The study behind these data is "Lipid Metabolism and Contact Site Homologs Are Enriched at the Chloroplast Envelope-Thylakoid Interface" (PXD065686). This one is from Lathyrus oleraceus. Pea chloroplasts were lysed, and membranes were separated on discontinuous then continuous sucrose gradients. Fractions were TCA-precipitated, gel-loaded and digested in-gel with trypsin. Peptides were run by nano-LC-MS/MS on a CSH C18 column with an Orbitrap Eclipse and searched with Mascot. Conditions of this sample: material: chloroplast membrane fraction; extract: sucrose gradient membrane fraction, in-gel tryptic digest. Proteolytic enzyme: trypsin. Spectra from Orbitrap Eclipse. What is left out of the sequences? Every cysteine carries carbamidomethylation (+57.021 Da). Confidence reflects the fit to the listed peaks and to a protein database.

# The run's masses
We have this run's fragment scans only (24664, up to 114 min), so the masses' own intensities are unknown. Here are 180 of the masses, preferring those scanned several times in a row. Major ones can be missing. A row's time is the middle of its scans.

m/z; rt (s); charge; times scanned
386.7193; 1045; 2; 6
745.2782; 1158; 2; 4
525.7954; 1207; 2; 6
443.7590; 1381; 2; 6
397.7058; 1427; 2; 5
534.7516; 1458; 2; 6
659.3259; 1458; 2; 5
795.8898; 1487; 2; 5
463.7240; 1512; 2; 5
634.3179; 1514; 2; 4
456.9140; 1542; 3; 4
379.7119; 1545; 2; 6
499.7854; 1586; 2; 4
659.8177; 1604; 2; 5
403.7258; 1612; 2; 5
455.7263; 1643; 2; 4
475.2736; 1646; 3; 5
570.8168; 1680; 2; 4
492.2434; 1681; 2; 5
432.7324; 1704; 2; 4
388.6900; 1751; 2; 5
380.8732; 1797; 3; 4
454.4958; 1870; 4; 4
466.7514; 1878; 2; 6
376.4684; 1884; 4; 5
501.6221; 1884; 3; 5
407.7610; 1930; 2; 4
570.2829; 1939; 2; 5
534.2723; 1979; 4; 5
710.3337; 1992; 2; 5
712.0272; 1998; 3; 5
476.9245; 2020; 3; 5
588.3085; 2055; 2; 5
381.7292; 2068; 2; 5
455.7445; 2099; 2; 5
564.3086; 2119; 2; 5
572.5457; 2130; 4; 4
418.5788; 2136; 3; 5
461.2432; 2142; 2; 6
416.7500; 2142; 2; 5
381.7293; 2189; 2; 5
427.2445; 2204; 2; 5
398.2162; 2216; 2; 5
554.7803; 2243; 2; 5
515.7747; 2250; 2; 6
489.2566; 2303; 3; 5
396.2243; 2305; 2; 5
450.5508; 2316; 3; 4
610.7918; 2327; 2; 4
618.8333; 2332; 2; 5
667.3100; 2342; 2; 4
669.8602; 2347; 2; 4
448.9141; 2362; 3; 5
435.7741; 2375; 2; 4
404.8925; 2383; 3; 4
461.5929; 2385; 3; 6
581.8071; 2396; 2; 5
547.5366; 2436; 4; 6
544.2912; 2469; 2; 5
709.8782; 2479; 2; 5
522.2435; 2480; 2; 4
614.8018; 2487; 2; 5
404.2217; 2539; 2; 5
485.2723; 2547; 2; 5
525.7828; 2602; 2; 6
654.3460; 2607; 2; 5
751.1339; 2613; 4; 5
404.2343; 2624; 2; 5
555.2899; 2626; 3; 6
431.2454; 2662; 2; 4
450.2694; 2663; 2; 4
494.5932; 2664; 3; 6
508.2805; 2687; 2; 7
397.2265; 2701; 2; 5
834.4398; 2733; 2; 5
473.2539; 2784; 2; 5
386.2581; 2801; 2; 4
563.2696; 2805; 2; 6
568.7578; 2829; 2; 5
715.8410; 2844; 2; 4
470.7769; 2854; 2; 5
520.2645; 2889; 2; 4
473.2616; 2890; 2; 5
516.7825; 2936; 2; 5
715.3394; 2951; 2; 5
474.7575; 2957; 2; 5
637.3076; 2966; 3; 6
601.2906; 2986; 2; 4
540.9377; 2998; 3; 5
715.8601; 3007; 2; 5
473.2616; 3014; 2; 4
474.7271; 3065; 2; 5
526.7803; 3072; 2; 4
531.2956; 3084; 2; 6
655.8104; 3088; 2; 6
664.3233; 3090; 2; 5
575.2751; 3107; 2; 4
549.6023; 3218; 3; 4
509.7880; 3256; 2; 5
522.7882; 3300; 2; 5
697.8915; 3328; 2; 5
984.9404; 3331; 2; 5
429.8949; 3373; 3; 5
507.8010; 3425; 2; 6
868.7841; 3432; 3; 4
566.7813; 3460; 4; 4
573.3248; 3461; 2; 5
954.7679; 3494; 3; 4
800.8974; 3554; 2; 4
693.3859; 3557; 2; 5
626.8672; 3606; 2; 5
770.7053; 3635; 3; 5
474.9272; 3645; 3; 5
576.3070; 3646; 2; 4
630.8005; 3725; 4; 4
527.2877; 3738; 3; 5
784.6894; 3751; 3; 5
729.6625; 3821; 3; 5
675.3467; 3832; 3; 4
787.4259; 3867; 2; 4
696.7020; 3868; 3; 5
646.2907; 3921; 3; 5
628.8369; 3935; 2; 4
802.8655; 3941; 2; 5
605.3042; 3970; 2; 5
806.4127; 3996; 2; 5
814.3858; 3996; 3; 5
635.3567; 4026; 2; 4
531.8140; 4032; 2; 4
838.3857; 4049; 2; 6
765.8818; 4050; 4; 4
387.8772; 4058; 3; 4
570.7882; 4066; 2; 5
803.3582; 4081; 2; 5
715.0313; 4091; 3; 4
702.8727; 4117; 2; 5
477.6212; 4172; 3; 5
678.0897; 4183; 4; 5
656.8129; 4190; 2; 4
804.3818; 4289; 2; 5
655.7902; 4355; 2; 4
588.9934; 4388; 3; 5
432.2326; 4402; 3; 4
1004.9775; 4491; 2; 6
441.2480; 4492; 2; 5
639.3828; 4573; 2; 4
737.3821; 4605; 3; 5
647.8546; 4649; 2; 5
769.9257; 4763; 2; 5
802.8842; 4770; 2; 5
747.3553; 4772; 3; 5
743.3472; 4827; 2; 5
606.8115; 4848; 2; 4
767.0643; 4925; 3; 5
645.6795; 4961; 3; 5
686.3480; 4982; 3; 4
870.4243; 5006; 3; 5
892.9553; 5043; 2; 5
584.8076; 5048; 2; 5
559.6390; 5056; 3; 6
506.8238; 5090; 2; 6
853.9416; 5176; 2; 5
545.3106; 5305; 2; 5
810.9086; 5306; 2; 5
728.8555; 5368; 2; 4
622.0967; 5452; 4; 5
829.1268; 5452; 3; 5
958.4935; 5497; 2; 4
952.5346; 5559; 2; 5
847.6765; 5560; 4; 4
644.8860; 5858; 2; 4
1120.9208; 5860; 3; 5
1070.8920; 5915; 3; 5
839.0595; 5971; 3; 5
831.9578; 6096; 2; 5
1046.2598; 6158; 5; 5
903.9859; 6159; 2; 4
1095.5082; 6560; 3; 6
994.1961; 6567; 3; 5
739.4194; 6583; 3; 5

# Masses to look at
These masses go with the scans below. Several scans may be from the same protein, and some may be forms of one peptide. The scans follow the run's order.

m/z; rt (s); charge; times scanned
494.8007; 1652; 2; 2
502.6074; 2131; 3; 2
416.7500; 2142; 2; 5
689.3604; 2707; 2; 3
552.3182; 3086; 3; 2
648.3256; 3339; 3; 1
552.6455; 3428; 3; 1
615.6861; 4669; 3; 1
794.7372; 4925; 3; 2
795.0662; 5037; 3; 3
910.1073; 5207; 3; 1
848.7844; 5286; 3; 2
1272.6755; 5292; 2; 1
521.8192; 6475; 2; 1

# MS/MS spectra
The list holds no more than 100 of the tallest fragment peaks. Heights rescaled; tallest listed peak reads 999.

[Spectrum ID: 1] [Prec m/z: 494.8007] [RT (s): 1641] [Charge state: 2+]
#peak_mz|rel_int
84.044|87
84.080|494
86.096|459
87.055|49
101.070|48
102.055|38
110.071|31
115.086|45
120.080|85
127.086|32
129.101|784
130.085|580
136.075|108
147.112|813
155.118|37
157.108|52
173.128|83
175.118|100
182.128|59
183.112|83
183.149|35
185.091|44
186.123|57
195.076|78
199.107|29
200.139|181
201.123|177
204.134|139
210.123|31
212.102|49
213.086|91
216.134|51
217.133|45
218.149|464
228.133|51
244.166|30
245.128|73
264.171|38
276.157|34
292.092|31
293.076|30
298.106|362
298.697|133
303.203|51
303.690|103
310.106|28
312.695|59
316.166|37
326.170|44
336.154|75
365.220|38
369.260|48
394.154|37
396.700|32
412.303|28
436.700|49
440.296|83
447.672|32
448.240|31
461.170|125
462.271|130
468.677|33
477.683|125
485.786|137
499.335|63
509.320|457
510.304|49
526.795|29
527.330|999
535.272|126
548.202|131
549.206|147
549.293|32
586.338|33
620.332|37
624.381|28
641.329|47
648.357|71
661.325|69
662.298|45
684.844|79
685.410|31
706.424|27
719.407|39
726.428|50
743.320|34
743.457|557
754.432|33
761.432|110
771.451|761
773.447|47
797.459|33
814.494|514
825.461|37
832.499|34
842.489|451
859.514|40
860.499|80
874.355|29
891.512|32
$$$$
Peptide: RIVASPFAK
Posterior probability: 99%
Next best: n/a
What each peak is: 527.33 = b5; 147.11 = y1; 129.10 = y1-18; 771.45 = b7; 130.09 = y1-17; 743.46 = a7; 814.49 = a8; 84.08 = Imm-K-17; 218.15 = y2; 86.10 = Imm-L/I; 509.32 = b5-18; 842.49 = b8; 200.14 = y2-18; 201.12 = y2-17; 462.27 = y4; 303.69 = b6-18^2; 120.08 = Imm-F; 440.30 = b4; 245.13 = internal PF; 499.34 = a5; 312.70 = b6^2; 510.30 = b5-17; 369.26 = b3; 217.13 = internal PF-28; 185.09 = internal SP; 719.41 = y7; 264.17 = b5^2; 365.22 = y3; 620.33 = y6; 825.46 = b8-17; 316.17 = internal PFA; 832.50 = y8; 754.43 = b7-17; 412.30 = a4; 624.38 = b6

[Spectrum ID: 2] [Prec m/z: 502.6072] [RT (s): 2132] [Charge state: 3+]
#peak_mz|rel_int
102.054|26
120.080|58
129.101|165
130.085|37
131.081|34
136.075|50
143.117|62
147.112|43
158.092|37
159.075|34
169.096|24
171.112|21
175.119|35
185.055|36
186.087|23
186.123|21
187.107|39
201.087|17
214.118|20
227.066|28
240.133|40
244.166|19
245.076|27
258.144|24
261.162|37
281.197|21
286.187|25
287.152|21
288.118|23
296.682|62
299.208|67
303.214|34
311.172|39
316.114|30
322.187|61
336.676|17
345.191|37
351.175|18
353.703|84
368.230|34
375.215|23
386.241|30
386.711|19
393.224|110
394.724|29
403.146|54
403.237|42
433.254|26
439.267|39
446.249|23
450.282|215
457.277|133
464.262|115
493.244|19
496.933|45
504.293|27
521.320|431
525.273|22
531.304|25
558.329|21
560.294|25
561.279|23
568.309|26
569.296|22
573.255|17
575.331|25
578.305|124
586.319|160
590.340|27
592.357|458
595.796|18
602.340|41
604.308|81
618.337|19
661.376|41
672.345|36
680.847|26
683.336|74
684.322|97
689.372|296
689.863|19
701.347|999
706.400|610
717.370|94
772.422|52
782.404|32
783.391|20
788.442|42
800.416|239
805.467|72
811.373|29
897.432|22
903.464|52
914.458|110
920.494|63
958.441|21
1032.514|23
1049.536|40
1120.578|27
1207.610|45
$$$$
Peptide: KGISAEDVNAAFRK
Posterior probability: 99%
Next best: n/a
What each peak is: 701.35 = b7; 706.40 = y6; 592.36 = y5; 521.32 = y4; 800.42 = b8; 450.28 = y3; 129.10 = y1-18; 586.32 = b6; 457.28 = b5; 914.46 = b9; 684.32 = b7-17; 353.70 = y6^2; 604.31 = y11^2; 683.34 = b7-18; 805.47 = y7; 299.21 = b3; 920.49 = y8; 296.68 = y5^2; 143.12 = internal GI-28; 120.08 = Imm-F; 403.15 = internal SAED; 903.46 = y8-17; 772.42 = a8; 496.93 = parent-17^3; 1207.61 = y11; 147.11 = y1; 788.44 = y7-17; 403.24 = y7^2; 240.13 = internal GIS-18; 1049.54 = y9; 439.27 = b5-18; 345.19 = y6-17^2; 261.16 = y4^2; 158.09 = internal NA-28; 130.09 = y1-17; 303.21 = y2; 368.23 = b4-18; 131.08 = internal SA-28; 159.08 = internal SA; 782.40 = b8-18; 316.11 = internal AED; 386.24 = b4; 394.72 = y7-17^2; 227.07 = internal ED-18; 1120.58 = y10; 504.29 = y4-17; 245.08 = internal ED; 680.85 = y13-17^2; 568.31 = b6-18; 102.05 = Imm-E; 433.25 = y3-17; 286.19 = y2-17; 575.33 = y5-17; 258.14 = internal GIS; 169.10 = b2-17; 1032.51 = y9-17; 446.25 = internal AAFR; 375.22 = internal AFR; 186.09 = internal NA; 288.12 = internal SAE; 897.43 = b9-17; 525.27 = y9^2; 569.30 = b6-17; 281.20 = b3-18; 186.12 = b2; 171.11 = internal GI; 558.33 = a6; 783.39 = b8-17; 214.12 = internal VN; 351.18 = b7^2; 595.80 = y11-17^2; 201.09 = internal AE

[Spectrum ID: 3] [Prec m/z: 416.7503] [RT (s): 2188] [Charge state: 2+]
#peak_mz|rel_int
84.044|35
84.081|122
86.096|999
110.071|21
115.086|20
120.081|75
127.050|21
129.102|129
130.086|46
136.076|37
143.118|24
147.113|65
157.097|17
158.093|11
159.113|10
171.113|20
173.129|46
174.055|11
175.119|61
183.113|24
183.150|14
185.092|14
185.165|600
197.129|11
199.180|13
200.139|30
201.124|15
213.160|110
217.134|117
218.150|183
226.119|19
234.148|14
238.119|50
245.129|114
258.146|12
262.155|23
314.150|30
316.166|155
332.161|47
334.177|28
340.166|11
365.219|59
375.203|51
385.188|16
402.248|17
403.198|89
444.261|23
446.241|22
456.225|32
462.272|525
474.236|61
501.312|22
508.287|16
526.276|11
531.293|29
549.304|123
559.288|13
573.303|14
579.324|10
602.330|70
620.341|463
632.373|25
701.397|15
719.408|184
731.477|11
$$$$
Compared with scan 1, the neutral mass is about 156.10 Da lighter. Recurring here: that scan's y1, y2, y3, y4, y6 and y7. Shifted by that mass: scan 1's b3 to 213.16 (b2 here).
Peptide: IVASPFAK
Posterior probability: 99%
Next best: n/a
What each peak is: 86.10 = Imm-L/I; 185.17 = a2; 462.27 = y4; 620.34 = y6; 719.41 = y7; 218.15 = y2; 316.17 = internal PFA; 129.10 = y1-18; 549.30 = y5; 84.08 = Imm-K-17; 217.13 = internal PF-28; 245.13 = internal PF; 213.16 = b2; 403.20 = internal ASPF; 120.08 = Imm-F; 602.33 = y6-18; 147.11 = y1; 365.22 = y3; 332.16 = internal SPF; 130.09 = y1-17; 314.15 = internal SPF-18; 200.14 = y2-18; 531.29 = y5-18; 143.12 = internal VA-28; 444.26 = y4-18; 171.11 = internal VA; 157.10 = internal SP-28; 201.12 = y2-17; 701.40 = y7-18; 185.09 = internal SP; 258.15 = internal VAS

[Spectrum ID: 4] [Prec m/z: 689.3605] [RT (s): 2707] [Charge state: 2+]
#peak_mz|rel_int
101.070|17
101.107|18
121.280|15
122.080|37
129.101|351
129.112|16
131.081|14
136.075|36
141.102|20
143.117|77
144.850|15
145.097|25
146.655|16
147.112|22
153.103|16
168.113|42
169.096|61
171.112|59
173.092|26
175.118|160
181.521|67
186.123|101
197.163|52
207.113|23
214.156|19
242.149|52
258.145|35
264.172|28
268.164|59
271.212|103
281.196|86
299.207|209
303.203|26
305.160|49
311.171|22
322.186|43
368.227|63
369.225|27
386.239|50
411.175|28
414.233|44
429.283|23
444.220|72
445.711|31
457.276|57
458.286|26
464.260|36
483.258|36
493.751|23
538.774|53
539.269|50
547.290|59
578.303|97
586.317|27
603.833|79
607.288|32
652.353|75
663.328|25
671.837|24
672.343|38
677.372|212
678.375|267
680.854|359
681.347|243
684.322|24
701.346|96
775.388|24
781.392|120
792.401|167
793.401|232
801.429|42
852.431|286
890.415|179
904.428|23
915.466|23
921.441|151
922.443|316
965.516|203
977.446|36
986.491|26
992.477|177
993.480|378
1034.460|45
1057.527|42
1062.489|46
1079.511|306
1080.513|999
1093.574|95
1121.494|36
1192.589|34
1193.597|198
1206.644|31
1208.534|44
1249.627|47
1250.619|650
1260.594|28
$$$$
Compared with scan 2, the neutral mass is about 128.09 Da lighter. Shared peaks include scan 2's b2, b3, b4, b5, b6 and b7. Moved by the same mass: that scan's y2 to 175.12 (y1 here), y3 to 322.19 (y2 here), y5 to 464.26 (y4 here), y6 to 578.30 (y5 here), y7 to 677.37 (y6 here).
Peptide: KGISAEDVNAAFR
Posterior probability: 99%
Next best: n/a
What each peak is: 1079.51 = y10; 677.37 = y6; 299.21 = b3; 992.48 = y9; 792.40 = y7; 175.12 = y1; 921.44 = y8; 271.21 = a3; 186.12 = b2; 578.30 = y5; 701.35 = b7; 281.20 = b3-18; 368.23 = b4-18; 169.10 = b2-17; 457.28 = b5; 386.24 = b4; 305.16 = y2-17; 1249.63 = y12; 1062.49 = y10-17; 322.19 = y2; 168.11 = b2-18; 464.26 = y4; 258.15 = internal GIS; 1192.59 = y11; 586.32 = b6; 684.32 = b7-17; 429.28 = a5; 101.11 = a1; 129.11 = Imm-R

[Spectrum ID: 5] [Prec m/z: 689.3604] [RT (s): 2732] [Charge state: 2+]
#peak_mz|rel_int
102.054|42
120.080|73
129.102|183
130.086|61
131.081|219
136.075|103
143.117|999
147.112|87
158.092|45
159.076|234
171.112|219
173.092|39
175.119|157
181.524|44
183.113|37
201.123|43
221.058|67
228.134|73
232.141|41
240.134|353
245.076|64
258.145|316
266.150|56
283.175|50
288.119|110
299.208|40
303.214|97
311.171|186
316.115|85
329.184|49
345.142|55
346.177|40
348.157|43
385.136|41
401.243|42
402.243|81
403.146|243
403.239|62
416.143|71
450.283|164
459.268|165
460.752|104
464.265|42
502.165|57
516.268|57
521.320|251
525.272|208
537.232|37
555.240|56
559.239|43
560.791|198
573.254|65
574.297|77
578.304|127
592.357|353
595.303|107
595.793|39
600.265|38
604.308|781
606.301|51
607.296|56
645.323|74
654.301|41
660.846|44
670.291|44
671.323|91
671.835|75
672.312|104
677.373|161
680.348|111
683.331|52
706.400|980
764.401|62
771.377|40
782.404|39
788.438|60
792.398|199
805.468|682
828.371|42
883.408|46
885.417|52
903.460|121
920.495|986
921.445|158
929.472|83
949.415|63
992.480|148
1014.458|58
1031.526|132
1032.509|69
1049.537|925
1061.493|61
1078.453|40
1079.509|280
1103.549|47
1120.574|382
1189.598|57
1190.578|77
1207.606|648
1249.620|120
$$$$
Against scan 2, the neutral mass is about 128.09 Da lighter. Recurring here: scan 2's y7, y7^2, y8, y9, y9^2, y10, y11 and y11^2. Moved by the same mass: scan 2's b3 to 171.11 (b2 here), b4 to 258.15 (b3 here), b5 to 329.18 (b4 here), b7 to 573.25 (b6 here).
Peptide: GISAEDVNAAFRK
Posterior probability: 99%
Next best: n/a
What each peak is: 143.12 = a2; 920.50 = y8; 706.40 = y6; 1049.54 = y9; 604.31 = y11^2; 805.47 = y7; 1207.61 = y11; 1120.57 = y10; 240.13 = b3-18; 592.36 = y5; 258.15 = b3; 521.32 = y4; 403.15 = internal SAED; 159.08 = internal SA; 131.08 = internal SA-28; 171.11 = b2; 525.27 = y9^2; 560.79 = y10^2; 311.17 = b4-18; 129.10 = y1-18; 450.28 = y3; 1031.53 = y9-18; 680.35 = parent-18^2; 288.12 = internal SAE; 595.30 = y11-18^2; 460.75 = y8^2; 303.21 = y2; 147.11 = y1; 316.12 = internal AED; 1190.58 = y11-17; 120.08 = Imm-F; 1032.51 = y9-17; 573.25 = b6; 245.08 = internal ED; 403.24 = y7^2; 130.09 = y1-17; 788.44 = y7-17; 516.27 = y9-18^2; 1189.60 = y11-18; 607.30 = b12-18^2; 555.24 = b6-18; 329.18 = b4; 1103.55 = y10-17; 660.85 = y12^2; 201.12 = internal IS; 102.05 = Imm-E; 595.79 = y11-17^2; 183.11 = internal IS-18

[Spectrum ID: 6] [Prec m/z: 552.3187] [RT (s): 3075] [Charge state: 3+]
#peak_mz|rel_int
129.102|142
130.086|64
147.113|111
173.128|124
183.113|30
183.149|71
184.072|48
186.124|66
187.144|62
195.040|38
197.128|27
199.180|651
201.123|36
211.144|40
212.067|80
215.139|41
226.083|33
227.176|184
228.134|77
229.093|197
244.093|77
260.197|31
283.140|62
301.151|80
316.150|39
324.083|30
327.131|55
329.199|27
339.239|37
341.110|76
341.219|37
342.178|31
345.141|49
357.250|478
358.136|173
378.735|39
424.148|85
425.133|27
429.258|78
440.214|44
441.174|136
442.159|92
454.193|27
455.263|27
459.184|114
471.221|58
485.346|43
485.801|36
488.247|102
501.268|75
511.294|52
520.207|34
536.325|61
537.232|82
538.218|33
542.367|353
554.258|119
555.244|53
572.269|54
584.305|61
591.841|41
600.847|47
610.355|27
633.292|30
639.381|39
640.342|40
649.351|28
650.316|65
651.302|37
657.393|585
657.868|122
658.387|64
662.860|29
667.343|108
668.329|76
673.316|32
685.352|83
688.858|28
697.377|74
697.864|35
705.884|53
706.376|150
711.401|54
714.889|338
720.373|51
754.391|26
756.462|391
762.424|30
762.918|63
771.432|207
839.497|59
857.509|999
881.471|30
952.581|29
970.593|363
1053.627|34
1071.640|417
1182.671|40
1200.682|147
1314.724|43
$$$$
Peptide: ILNNETITVDGKPIK
Posterior probability: 99%
Next best: n/a
What each peak is: 857.51 = y8; 199.18 = a2; 657.39 = y6; 357.25 = y3; 1071.64 = y10; 756.46 = y7; 970.59 = y9; 542.37 = y5; 714.89 = y13^2; 771.43 = y14^2; 229.09 = internal NN; 227.18 = b2; 358.14 = internal NNE; 706.38 = y13-17^2; 1200.68 = y11; 129.10 = y1-18; 173.13 = internal TV-28; 657.87 = y12^2; 459.18 = internal NNET; 147.11 = y1; 667.34 = b6-18; 685.35 = b6; 301.15 = internal DGK; 429.26 = y8^2; 228.13 = internal LN; 244.09 = internal NE; 668.33 = b6-17; 183.15 = internal PI-28; 186.12 = internal GK; 130.09 = y1-17; 762.92 = y14-17^2; 187.14 = internal TI-28; 536.33 = y10^2; 584.31 = b5; 839.50 = y8-18; 471.22 = internal LNNE; 327.13 = internal NET-18; 705.88 = y13-18^2; 345.14 = internal NET; 600.85 = y11^2; 485.35 = y4; 1314.72 = y12; 215.14 = internal TI; 591.84 = y11-18^2; 211.14 = internal PI; 1182.67 = y11-18; 378.74 = y7^2; 639.38 = y6-18; 316.15 = internal TVD; 341.22 = b3; 339.24 = y3-18; 485.80 = y9^2; 201.12 = internal TV; 1053.63 = y10-18; 226.08 = internal NE-18; 342.18 = internal LNN; 260.20 = y2; 762.42 = y14-18^2; 881.47 = b8-18; 183.11 = internal TV-18; 952.58 = y9-18; 649.35 = y12-17^2; 329.20 = y6^2; 455.26 = b4; 197.13 = internal TI-18

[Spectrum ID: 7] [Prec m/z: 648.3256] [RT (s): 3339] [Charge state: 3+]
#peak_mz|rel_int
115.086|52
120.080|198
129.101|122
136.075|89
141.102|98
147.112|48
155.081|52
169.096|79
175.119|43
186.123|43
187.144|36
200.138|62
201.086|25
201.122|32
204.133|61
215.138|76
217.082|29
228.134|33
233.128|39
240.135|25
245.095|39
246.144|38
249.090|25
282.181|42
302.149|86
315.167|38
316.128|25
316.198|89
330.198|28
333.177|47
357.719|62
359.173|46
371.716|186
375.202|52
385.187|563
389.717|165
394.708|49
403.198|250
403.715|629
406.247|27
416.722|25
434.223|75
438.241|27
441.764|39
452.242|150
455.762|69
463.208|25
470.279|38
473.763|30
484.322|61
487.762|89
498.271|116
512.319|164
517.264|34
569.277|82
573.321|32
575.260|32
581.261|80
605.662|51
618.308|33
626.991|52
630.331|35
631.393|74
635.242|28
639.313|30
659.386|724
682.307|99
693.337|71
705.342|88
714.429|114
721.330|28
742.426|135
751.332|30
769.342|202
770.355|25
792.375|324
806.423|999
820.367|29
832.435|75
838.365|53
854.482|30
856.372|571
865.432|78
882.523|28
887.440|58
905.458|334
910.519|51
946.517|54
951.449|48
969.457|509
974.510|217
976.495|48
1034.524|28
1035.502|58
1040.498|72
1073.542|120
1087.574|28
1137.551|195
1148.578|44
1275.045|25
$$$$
Peptide: IREIFM[Oxidation]PALSSTM[Oxidation]TEGK
Posterior probability: 99%
Next best: n/a
What each peak is: 806.42 = b6; 659.39 = b5; 403.72 = b6^2; 856.37 = y8; 969.46 = y9; 905.46 = y9-64; 792.38 = y8-64; 974.51 = b8; 769.34 = y7; 120.08 = Imm-F; 1137.55 = y11; 512.32 = b4; 452.24 = b7^2; 742.43 = b6-64; 129.10 = y1-18; 1073.54 = y11-64; 682.31 = y6; 141.10 = internal PA-28; 487.76 = b8^2; 705.34 = y7-64; 569.28 = y11^2; 581.26 = y5; 169.10 = internal PA; 434.22 = y4; 631.39 = a5; 1040.50 = y10; 204.13 = y2; 484.32 = a4; 946.52 = a8; 838.37 = y8-18; 626.99 = parent-64^3; 910.52 = b8-64; 394.71 = b6-18^2; 951.45 = y9-18; 147.11 = y1; 976.50 = y10-64; 333.18 = y3; 186.12 = y2-18; 282.18 = internal PAL; 245.10 = internal M[Oxidation]P; 315.17 = y3-18; 517.26 = y5-64; 618.31 = y6-64; 201.12 = internal LS; 751.33 = y7-18; 330.20 = b5^2; 249.09 = internal TM[Oxidation]

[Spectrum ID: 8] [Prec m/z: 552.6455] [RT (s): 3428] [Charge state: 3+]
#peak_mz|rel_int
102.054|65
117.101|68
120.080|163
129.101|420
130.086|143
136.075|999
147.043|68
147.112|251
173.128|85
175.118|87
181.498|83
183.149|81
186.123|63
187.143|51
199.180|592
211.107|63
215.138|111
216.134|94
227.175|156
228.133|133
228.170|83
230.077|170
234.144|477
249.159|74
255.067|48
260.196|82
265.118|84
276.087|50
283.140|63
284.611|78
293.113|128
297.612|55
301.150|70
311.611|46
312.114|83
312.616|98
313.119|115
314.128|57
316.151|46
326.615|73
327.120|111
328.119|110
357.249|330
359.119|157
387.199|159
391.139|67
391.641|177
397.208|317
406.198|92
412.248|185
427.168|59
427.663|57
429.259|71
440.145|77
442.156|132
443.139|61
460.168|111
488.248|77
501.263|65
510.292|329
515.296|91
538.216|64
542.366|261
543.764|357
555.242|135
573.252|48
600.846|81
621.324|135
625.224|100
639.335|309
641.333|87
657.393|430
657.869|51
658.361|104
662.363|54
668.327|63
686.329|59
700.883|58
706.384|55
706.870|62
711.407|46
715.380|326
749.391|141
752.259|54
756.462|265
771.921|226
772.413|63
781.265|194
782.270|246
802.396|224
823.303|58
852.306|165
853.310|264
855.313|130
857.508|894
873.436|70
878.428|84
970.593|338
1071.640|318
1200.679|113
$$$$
Compared with scan 6, the neutral mass is about 0.98 Da heavier. The peaks in common include scan 6's y7, y8, y8^2, y9, y10, y11, y11^2 and y12^2. Shifted by that mass, divided by the ion's charge: scan 6's b6 to 686.33, y13^2 to 715.38, y14^2 to 771.92.
Peptide: ILN[Deamidated]NETITVDGKPIK
Posterior probability: 60%
Next best: ILNN[Deamidated]ETITVDGKPIK (40%)
What each peak is for the first candidate: 857.51 = y8; 199.18 = a2; 657.39 = y6; 129.10 = y1-18; 970.59 = y9; 357.25 = y3; 715.38 = y13^2; 1071.64 = y10; 756.46 = y7; 542.37 = y5; 147.11 = y1; 771.92 = y14^2; 359.12 = internal N[Deamidated]NE; 227.18 = b2; 130.09 = y1-17; 1200.68 = y11; 460.17 = internal N[Deamidated]NET; 641.33 = b12-18^2; 260.20 = y2; 600.85 = y11^2; 429.26 = y8^2; 301.15 = internal DGK; 102.05 = Imm-E; 668.33 = b6-18; 706.87 = y13-17^2; 686.33 = b6; 657.87 = y12^2; 316.15 = internal TVD

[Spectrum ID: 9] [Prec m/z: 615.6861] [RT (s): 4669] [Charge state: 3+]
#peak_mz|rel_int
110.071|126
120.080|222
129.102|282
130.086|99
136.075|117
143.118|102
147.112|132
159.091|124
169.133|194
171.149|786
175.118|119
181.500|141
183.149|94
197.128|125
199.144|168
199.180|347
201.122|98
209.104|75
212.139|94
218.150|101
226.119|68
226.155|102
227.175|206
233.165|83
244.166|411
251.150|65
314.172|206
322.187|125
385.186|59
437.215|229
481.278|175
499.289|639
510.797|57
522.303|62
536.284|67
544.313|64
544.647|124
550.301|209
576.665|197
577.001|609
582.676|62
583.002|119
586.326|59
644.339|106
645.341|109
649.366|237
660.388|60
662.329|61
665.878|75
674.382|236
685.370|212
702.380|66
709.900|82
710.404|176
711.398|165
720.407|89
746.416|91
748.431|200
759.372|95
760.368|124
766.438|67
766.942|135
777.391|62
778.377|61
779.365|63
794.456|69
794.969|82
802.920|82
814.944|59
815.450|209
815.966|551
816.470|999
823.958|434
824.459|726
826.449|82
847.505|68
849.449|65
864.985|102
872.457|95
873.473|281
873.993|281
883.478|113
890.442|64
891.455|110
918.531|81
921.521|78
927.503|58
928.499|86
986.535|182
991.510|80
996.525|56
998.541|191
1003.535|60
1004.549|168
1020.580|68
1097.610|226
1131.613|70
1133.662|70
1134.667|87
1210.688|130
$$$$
Peptide: VVDLAHLVANKWPGTPK
Posterior probability: 99%
Next best: n/a
What each peak is: 171.15 = a2; 824.46 = y15^2 iso1; 499.29 = y5; 823.96 = y15^2; 244.17 = y2; 129.10 = y1-18; 873.47 = y16^2; 674.38 = y12^2; 437.22 = internal DLAH; 1097.61 = y10; 685.37 = y6; 815.45 = y15-17^2; 314.17 = b3; 748.43 = b7; 998.54 = y9; 481.28 = y5-18; 199.14 = b2; 147.11 = y1; 1210.69 = y11; 110.07 = Imm-H; 322.19 = internal LAH; 159.09 = Imm-W; 864.99 = y16-17^2; 226.16 = y2-18; 130.09 = y1-17; 709.90 = y13^2; 918.53 = b9; 665.88 = y12-17^2; 847.51 = b8; 766.44 = y14^2; 814.94 = y15-18^2; 927.50 = y8

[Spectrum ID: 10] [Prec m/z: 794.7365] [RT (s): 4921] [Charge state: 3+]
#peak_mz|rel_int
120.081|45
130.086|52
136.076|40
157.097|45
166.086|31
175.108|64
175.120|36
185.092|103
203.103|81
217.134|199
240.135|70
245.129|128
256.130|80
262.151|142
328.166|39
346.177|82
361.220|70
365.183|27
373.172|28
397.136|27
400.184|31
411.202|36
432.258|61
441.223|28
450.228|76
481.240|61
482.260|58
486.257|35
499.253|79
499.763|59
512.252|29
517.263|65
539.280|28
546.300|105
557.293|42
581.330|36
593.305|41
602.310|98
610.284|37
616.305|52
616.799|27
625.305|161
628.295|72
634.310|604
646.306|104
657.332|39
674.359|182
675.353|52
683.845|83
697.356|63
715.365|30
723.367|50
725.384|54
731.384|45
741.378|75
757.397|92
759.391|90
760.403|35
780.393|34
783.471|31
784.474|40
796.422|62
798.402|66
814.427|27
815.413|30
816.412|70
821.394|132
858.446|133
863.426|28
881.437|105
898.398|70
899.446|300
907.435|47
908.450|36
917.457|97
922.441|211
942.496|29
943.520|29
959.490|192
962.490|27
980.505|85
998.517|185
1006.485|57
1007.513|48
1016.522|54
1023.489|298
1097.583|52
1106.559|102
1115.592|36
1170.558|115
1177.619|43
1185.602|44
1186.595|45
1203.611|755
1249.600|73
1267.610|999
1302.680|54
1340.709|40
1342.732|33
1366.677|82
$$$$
Peptide: TTASGVELGTVVPFTTM[Oxidation]QNAVSR
Posterior probability: 99%
Next best: n/a
What each peak is: 1267.61 = y11; 1203.61 = y11-64; 634.31 = y11^2; 899.45 = b10-18; 1023.49 = y9; 922.44 = y8; 217.13 = internal PF-28; 959.49 = y9-64; 998.52 = b11-18; 674.36 = y6; 625.31 = y11-18^2; 262.15 = y2; 858.45 = y8-64; 821.39 = y7; 245.13 = internal PF; 1170.56 = y10; 546.30 = y5; 646.31 = b7; 185.09 = b2-18; 1106.56 = y10-64; 602.31 = y11-64^2; 917.46 = b10; 757.40 = y7-64; 759.39 = b8; 683.85 = y12^2; 346.18 = internal PFT; 1366.68 = y12; 203.10 = b2; 256.13 = b3-18; 499.25 = b6-18; 741.38 = b8-18; 1249.60 = y11-18; 628.30 = b7-18; 361.22 = y3; 816.41 = b9; 798.40 = b9-18; 517.26 = b6; 175.11 = a2; 432.26 = y4; 1016.52 = b11; 1302.68 = y12-64; 1097.58 = b12-18; 157.10 = internal GV; 120.08 = Imm-F; 657.33 = y6-17; 328.17 = internal PFT-18; 175.12 = y1; 1115.59 = b12; 411.20 = y7^2; 400.18 = b5-18; 512.25 = y9^2; 373.17 = internal SGVE

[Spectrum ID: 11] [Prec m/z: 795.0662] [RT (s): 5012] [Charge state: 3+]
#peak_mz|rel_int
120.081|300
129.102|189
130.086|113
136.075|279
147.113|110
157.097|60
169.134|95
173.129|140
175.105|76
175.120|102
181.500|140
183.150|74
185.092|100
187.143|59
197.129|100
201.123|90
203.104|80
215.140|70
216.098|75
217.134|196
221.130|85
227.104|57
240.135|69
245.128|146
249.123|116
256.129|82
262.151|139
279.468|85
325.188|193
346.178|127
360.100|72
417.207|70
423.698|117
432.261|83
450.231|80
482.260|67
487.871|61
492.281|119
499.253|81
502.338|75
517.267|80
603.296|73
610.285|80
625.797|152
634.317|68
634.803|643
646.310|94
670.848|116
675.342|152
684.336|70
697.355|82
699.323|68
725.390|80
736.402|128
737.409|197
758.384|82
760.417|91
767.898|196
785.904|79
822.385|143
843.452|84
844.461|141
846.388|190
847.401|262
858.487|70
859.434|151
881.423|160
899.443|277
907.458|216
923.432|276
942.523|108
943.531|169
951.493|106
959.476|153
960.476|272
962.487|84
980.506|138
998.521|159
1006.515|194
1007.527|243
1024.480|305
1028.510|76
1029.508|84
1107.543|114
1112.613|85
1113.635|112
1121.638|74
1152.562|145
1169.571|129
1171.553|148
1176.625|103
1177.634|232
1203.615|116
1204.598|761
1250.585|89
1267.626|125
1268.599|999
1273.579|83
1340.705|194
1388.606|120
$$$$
Compared with scan 10, this peptide measures about 0.99 Da heavier. Recurring here: that scan's b2, b6, b7, y1, y2 and y4. Shifted by that mass: that scan's y6 to 675.34, y7 to 822.39, y8 to 923.43, y9 to 1024.48, y10 to 1171.55.
Peptide: TTASGVELGTVVPFTTM[Oxidation]QN[Deamidated]AVSR
Posterior probability: 70%
Next best: TTASGVELGTVVPFTTM[Oxidation]Q[Deamidated]NAVSR (30%)
What each peak is for the first candidate: 1268.60 = y11; 1204.60 = y11-64; 634.80 = y11^2; 1024.48 = y9; 120.08 = Imm-F; 899.44 = b10-18; 923.43 = y8; 960.48 = y9-64; 998.52 = b11-18; 625.80 = y11-18^2; 675.34 = y6; 859.43 = y8-64; 1171.55 = y10; 245.13 = y2-17; 822.39 = y7; 262.15 = y2; 346.18 = internal PFT; 175.12 = y1; 185.09 = b2-18; 646.31 = b7; 1250.59 = y11-18; 432.26 = y4; 256.13 = b3-18; 758.38 = y7-64; 499.25 = b6-18; 203.10 = b2; 517.27 = b6; 175.11 = a2; 216.10 = internal ASG; 684.34 = y12^2

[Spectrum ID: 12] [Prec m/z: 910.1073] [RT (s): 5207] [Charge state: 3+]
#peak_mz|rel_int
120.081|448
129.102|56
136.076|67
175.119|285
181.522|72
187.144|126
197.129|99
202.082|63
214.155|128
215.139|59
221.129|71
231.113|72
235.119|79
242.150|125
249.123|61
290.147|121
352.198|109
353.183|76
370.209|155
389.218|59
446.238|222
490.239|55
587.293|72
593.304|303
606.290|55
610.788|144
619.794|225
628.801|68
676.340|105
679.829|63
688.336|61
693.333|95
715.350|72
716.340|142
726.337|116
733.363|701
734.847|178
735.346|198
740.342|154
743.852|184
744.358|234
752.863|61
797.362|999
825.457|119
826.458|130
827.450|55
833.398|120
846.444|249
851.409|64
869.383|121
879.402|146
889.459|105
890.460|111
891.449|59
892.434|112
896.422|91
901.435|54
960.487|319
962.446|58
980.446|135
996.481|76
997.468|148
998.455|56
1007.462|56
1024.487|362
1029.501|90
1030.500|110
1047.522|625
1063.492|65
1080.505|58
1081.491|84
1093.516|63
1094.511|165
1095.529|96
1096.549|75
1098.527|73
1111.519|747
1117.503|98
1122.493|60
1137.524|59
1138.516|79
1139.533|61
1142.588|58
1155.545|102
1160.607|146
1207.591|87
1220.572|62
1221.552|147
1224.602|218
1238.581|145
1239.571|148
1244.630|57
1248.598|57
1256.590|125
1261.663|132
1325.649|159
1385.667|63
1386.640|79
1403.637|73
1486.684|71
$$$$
Peptide: QLQPHEYTTGTFTLSNLGM[Oxidation]FGVDR
Posterior probability: 99%
Next best: n/a
What each peak is: 797.36 = y7; 1111.52 = y10; 733.36 = b6; 1047.52 = y10-64; 120.08 = Imm-F; 1024.49 = y9; 960.49 = y9-64; 593.30 = y5; 175.12 = y1; 846.44 = y8-64; 744.36 = b13-18^2 iso1; 619.79 = b11-18^2; 446.24 = y4; 1224.60 = y11; 743.85 = b13-18^2; 1325.65 = y12; 370.21 = b3; 740.34 = y6; 997.47 = b8; 1239.57 = b11-17; 879.40 = b7-17; 1160.61 = y11-64; 1238.58 = b11-18; 716.34 = b6-17; 980.45 = b8-17; 1261.66 = y12-64; 214.16 = a2; 187.14 = internal TL-28; 1256.59 = b11; 242.15 = b2; 290.15 = y2; 892.43 = y8-18; 352.20 = b3-18; 676.34 = y6-64; 1155.55 = b10; 197.13 = internal TL-18; 693.33 = b12-18^2; 896.42 = b7; 1207.59 = y11-17; 1081.49 = b9-17; 235.12 = internal PH; 1138.52 = b10-17; 1386.64 = b12-17; 353.18 = b3-17; 1098.53 = b9; 231.11 = internal TF-18; 715.35 = b6-18; 587.29 = b5-17; 221.13 = internal TF-28; 1486.68 = b13-18; 628.80 = b11^2; 136.08 = Imm-Y; 1385.67 = b12-18; 202.08 = internal SN; 1093.52 = y10-18; 752.86 = b13^2; 249.12 = internal TF; 215.14 = internal TL; 389.22 = y3; 1137.52 = b10-18; 1080.51 = b9-18; 1007.46 = y9-17; 490.24 = b8-18^2; 901.44 = b16-17^2

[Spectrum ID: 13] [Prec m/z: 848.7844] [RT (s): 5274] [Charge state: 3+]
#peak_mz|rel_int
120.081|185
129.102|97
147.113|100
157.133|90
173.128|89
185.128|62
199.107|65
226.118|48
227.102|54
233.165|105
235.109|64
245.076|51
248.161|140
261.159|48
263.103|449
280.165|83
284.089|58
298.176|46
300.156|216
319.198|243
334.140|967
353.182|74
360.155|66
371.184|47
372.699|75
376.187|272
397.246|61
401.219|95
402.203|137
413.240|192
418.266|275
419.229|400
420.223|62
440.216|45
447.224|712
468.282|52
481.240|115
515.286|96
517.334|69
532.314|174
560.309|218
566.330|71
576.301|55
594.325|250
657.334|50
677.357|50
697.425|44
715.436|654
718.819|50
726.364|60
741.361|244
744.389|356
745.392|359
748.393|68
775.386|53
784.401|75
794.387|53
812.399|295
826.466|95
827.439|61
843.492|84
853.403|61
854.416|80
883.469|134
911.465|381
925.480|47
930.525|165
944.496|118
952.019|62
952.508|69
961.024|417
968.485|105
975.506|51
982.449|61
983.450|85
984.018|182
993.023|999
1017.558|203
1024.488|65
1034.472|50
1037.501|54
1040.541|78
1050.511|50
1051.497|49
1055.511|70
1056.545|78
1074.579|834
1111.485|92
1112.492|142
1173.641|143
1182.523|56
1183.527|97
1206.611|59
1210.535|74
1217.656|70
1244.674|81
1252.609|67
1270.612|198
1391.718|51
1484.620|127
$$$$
Peptide: FDAILPPGTGAIM[Oxidation]AVGSSQPTVVATK
Posterior probability: 99%
Next best: n/a
What each peak is: 993.02 = y21^2; 334.14 = b3; 1074.58 = y11; 447.22 = b4; 715.44 = y7; 263.10 = b2; 961.02 = y21-64^2; 419.23 = a4; 744.39 = y15-17^2; 418.27 = y4; 319.20 = y3; 560.31 = b5; 300.16 = internal DAI; 1017.56 = y10; 413.24 = y8-18^2; 120.08 = Imm-F; 984.02 = y21-18^2; 532.31 = a5; 930.53 = y9; 1173.64 = y12; 248.16 = y2; 944.50 = y20^2; 481.24 = internal PPGTGA; 147.11 = y1; 129.10 = y1-18; 826.47 = y8-17; 157.13 = internal AI-28; 843.49 = y8; 280.17 = internal PTV-18; 1244.67 = y13; 1040.54 = b11; 353.18 = internal PPGT; 517.33 = y5; 199.11 = internal PT; 235.11 = a2; 185.13 = internal AI; 397.25 = internal PTVV; 468.28 = internal PTVVA; 1391.72 = y14; 226.12 = internal QP; 298.18 = internal PTV; 697.43 = y7-18

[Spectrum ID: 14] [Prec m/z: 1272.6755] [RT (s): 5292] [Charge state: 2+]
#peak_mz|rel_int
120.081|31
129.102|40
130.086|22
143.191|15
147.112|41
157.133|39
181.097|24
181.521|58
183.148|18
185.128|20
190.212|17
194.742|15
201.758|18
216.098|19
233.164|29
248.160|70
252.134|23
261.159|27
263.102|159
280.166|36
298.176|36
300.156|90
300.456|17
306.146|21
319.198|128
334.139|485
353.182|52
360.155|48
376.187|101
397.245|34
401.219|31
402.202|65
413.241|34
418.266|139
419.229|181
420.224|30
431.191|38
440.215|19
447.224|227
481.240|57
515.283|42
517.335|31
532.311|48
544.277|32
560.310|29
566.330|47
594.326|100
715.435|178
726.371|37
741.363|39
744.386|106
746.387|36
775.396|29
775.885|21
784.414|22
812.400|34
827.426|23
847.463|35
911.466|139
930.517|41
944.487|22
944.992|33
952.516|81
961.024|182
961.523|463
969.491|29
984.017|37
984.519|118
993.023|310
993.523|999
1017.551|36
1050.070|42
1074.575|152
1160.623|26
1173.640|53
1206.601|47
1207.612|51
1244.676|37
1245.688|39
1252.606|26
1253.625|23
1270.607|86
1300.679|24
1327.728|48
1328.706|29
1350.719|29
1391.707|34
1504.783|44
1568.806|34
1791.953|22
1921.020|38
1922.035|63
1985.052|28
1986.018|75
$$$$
The same neutral mass as scan 13, in a different charge state and at about the same time. Shared peaks include scan 13's y9, y10, y11, y12, y13, y14, y20^2 and y21^2.
Peptide: FDAILPPGTGAIM[Oxidation]AVGSSQPTVVATK
Posterior probability: 99%
Next best: n/a
What each peak is: 334.14 = b3; 993.02 = y21^2; 447.22 = b4; 961.02 = y21-64^2; 419.23 = a4; 715.44 = y7; 263.10 = b2; 1074.58 = y11; 418.27 = y4; 319.20 = y3; 984.52 = y21-17^2; 744.39 = y15-17^2; 300.16 = internal DAI; 248.16 = y2; 481.24 = internal PPGTGA; 1173.64 = y12; 353.18 = internal PPGT; 1327.73 = y14-64; 532.31 = a5; 1504.78 = y15; 930.52 = y9; 147.11 = y1; 129.10 = y1-18; 1245.69 = y13 iso1; 984.02 = y21-18^2; 1244.68 = y13; 280.17 = internal PTV-18; 1017.55 = y10; 298.18 = internal PTV; 1391.71 = y14; 413.24 = internal DAIL; 397.25 = internal PTVV; 944.99 = y20^2 iso1; 120.08 = Imm-F; 517.34 = y5; 560.31 = b5; 969.49 = b10; 1985.05 = y21; 1300.68 = b13; 252.13 = internal PPG; 130.09 = y1-17; 944.49 = y20^2; 306.15 = a3; 216.10 = internal GTG

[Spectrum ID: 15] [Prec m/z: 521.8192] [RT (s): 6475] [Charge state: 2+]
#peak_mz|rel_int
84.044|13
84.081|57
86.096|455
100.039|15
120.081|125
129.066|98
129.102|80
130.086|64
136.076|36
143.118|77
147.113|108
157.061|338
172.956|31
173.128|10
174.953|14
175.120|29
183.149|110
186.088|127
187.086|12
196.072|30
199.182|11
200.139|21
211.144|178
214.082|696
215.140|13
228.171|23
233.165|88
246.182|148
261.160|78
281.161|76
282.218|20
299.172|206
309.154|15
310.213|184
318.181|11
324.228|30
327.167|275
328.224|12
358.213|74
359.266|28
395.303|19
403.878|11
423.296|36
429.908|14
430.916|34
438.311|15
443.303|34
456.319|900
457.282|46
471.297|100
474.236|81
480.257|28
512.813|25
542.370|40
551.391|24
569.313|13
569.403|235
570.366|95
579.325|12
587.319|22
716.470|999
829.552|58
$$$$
Peptide: no confident match

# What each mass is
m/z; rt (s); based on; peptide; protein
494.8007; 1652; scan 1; RIVASPFAK; Dihydrolipoamide acetyltransferase component of pyruvate dehydrogenase complex (A0A9D5A927)
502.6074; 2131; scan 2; KGISAEDVNAAFRK; GAPB
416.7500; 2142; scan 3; IVASPFAK; Dihydrolipoamide acetyltransferase component of pyruvate dehydrogenase complex (A0A9D5A927)
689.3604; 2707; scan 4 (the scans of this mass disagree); KGISAEDVNAAFR; GAPB
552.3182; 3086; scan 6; ILNNETITVDGKPIK; GAPB
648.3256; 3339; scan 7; IREIFM[Oxidation]PALSSTM[Oxidation]TEGK; Dihydrolipoamide acetyltransferase component of pyruvate dehydrogenase complex (A0A9D5A927)
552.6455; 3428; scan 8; ILN[Deamidated]NETITVDGKPIK (site uncertain); GAPB
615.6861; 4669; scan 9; VVDLAHLVANKWPGTPK; GAPB
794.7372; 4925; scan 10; TTASGVELGTVVPFTTM[Oxidation]QNAVSR; Dihydrolipoamide acetyltransferase component of pyruvate dehydrogenase complex (A0A9D5A927)
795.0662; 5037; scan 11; TTASGVELGTVVPFTTM[Oxidation]QN[Deamidated]AVSR (site uncertain); Dihydrolipoamide acetyltransferase component of pyruvate dehydrogenase complex (A0A9D5A927)
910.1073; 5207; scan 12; QLQPHEYTTGTFTLSNLGM[Oxidation]FGVDR; Dihydrolipoamide acetyltransferase component of pyruvate dehydrogenase complex (A0A9D5A927)
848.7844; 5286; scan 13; FDAILPPGTGAIM[Oxidation]AVGSSQPTVVATK; Dihydrolipoamide acetyltransferase component of pyruvate dehydrogenase complex (A0A9D5A927)
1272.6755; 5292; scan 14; FDAILPPGTGAIM[Oxidation]AVGSSQPTVVATK; Dihydrolipoamide acetyltransferase component of pyruvate dehydrogenase complex (A0A9D5A927)
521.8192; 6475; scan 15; not assigned; -

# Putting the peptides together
- Scans 1, 3, 7, 10, 11, 12, 13 and 14: 6 peptides of Dihydrolipoamide acetyltransferase component of pyruvate dehydrogenase complex (KIW84_065047, A0A9D5A927). These scans cover residues 39-55, 179-187, 237-259 and 372-421 of its 466 residues.
- Scans 2, 4, 5, 6, 8 and 9: 5 peptides of Glyceraldehyde-3-phosphate dehydrogenase B, chloroplastic (GAPB, P12859). These scans cover residues 145-159, 338-351 and 411-427 of its 451 residues.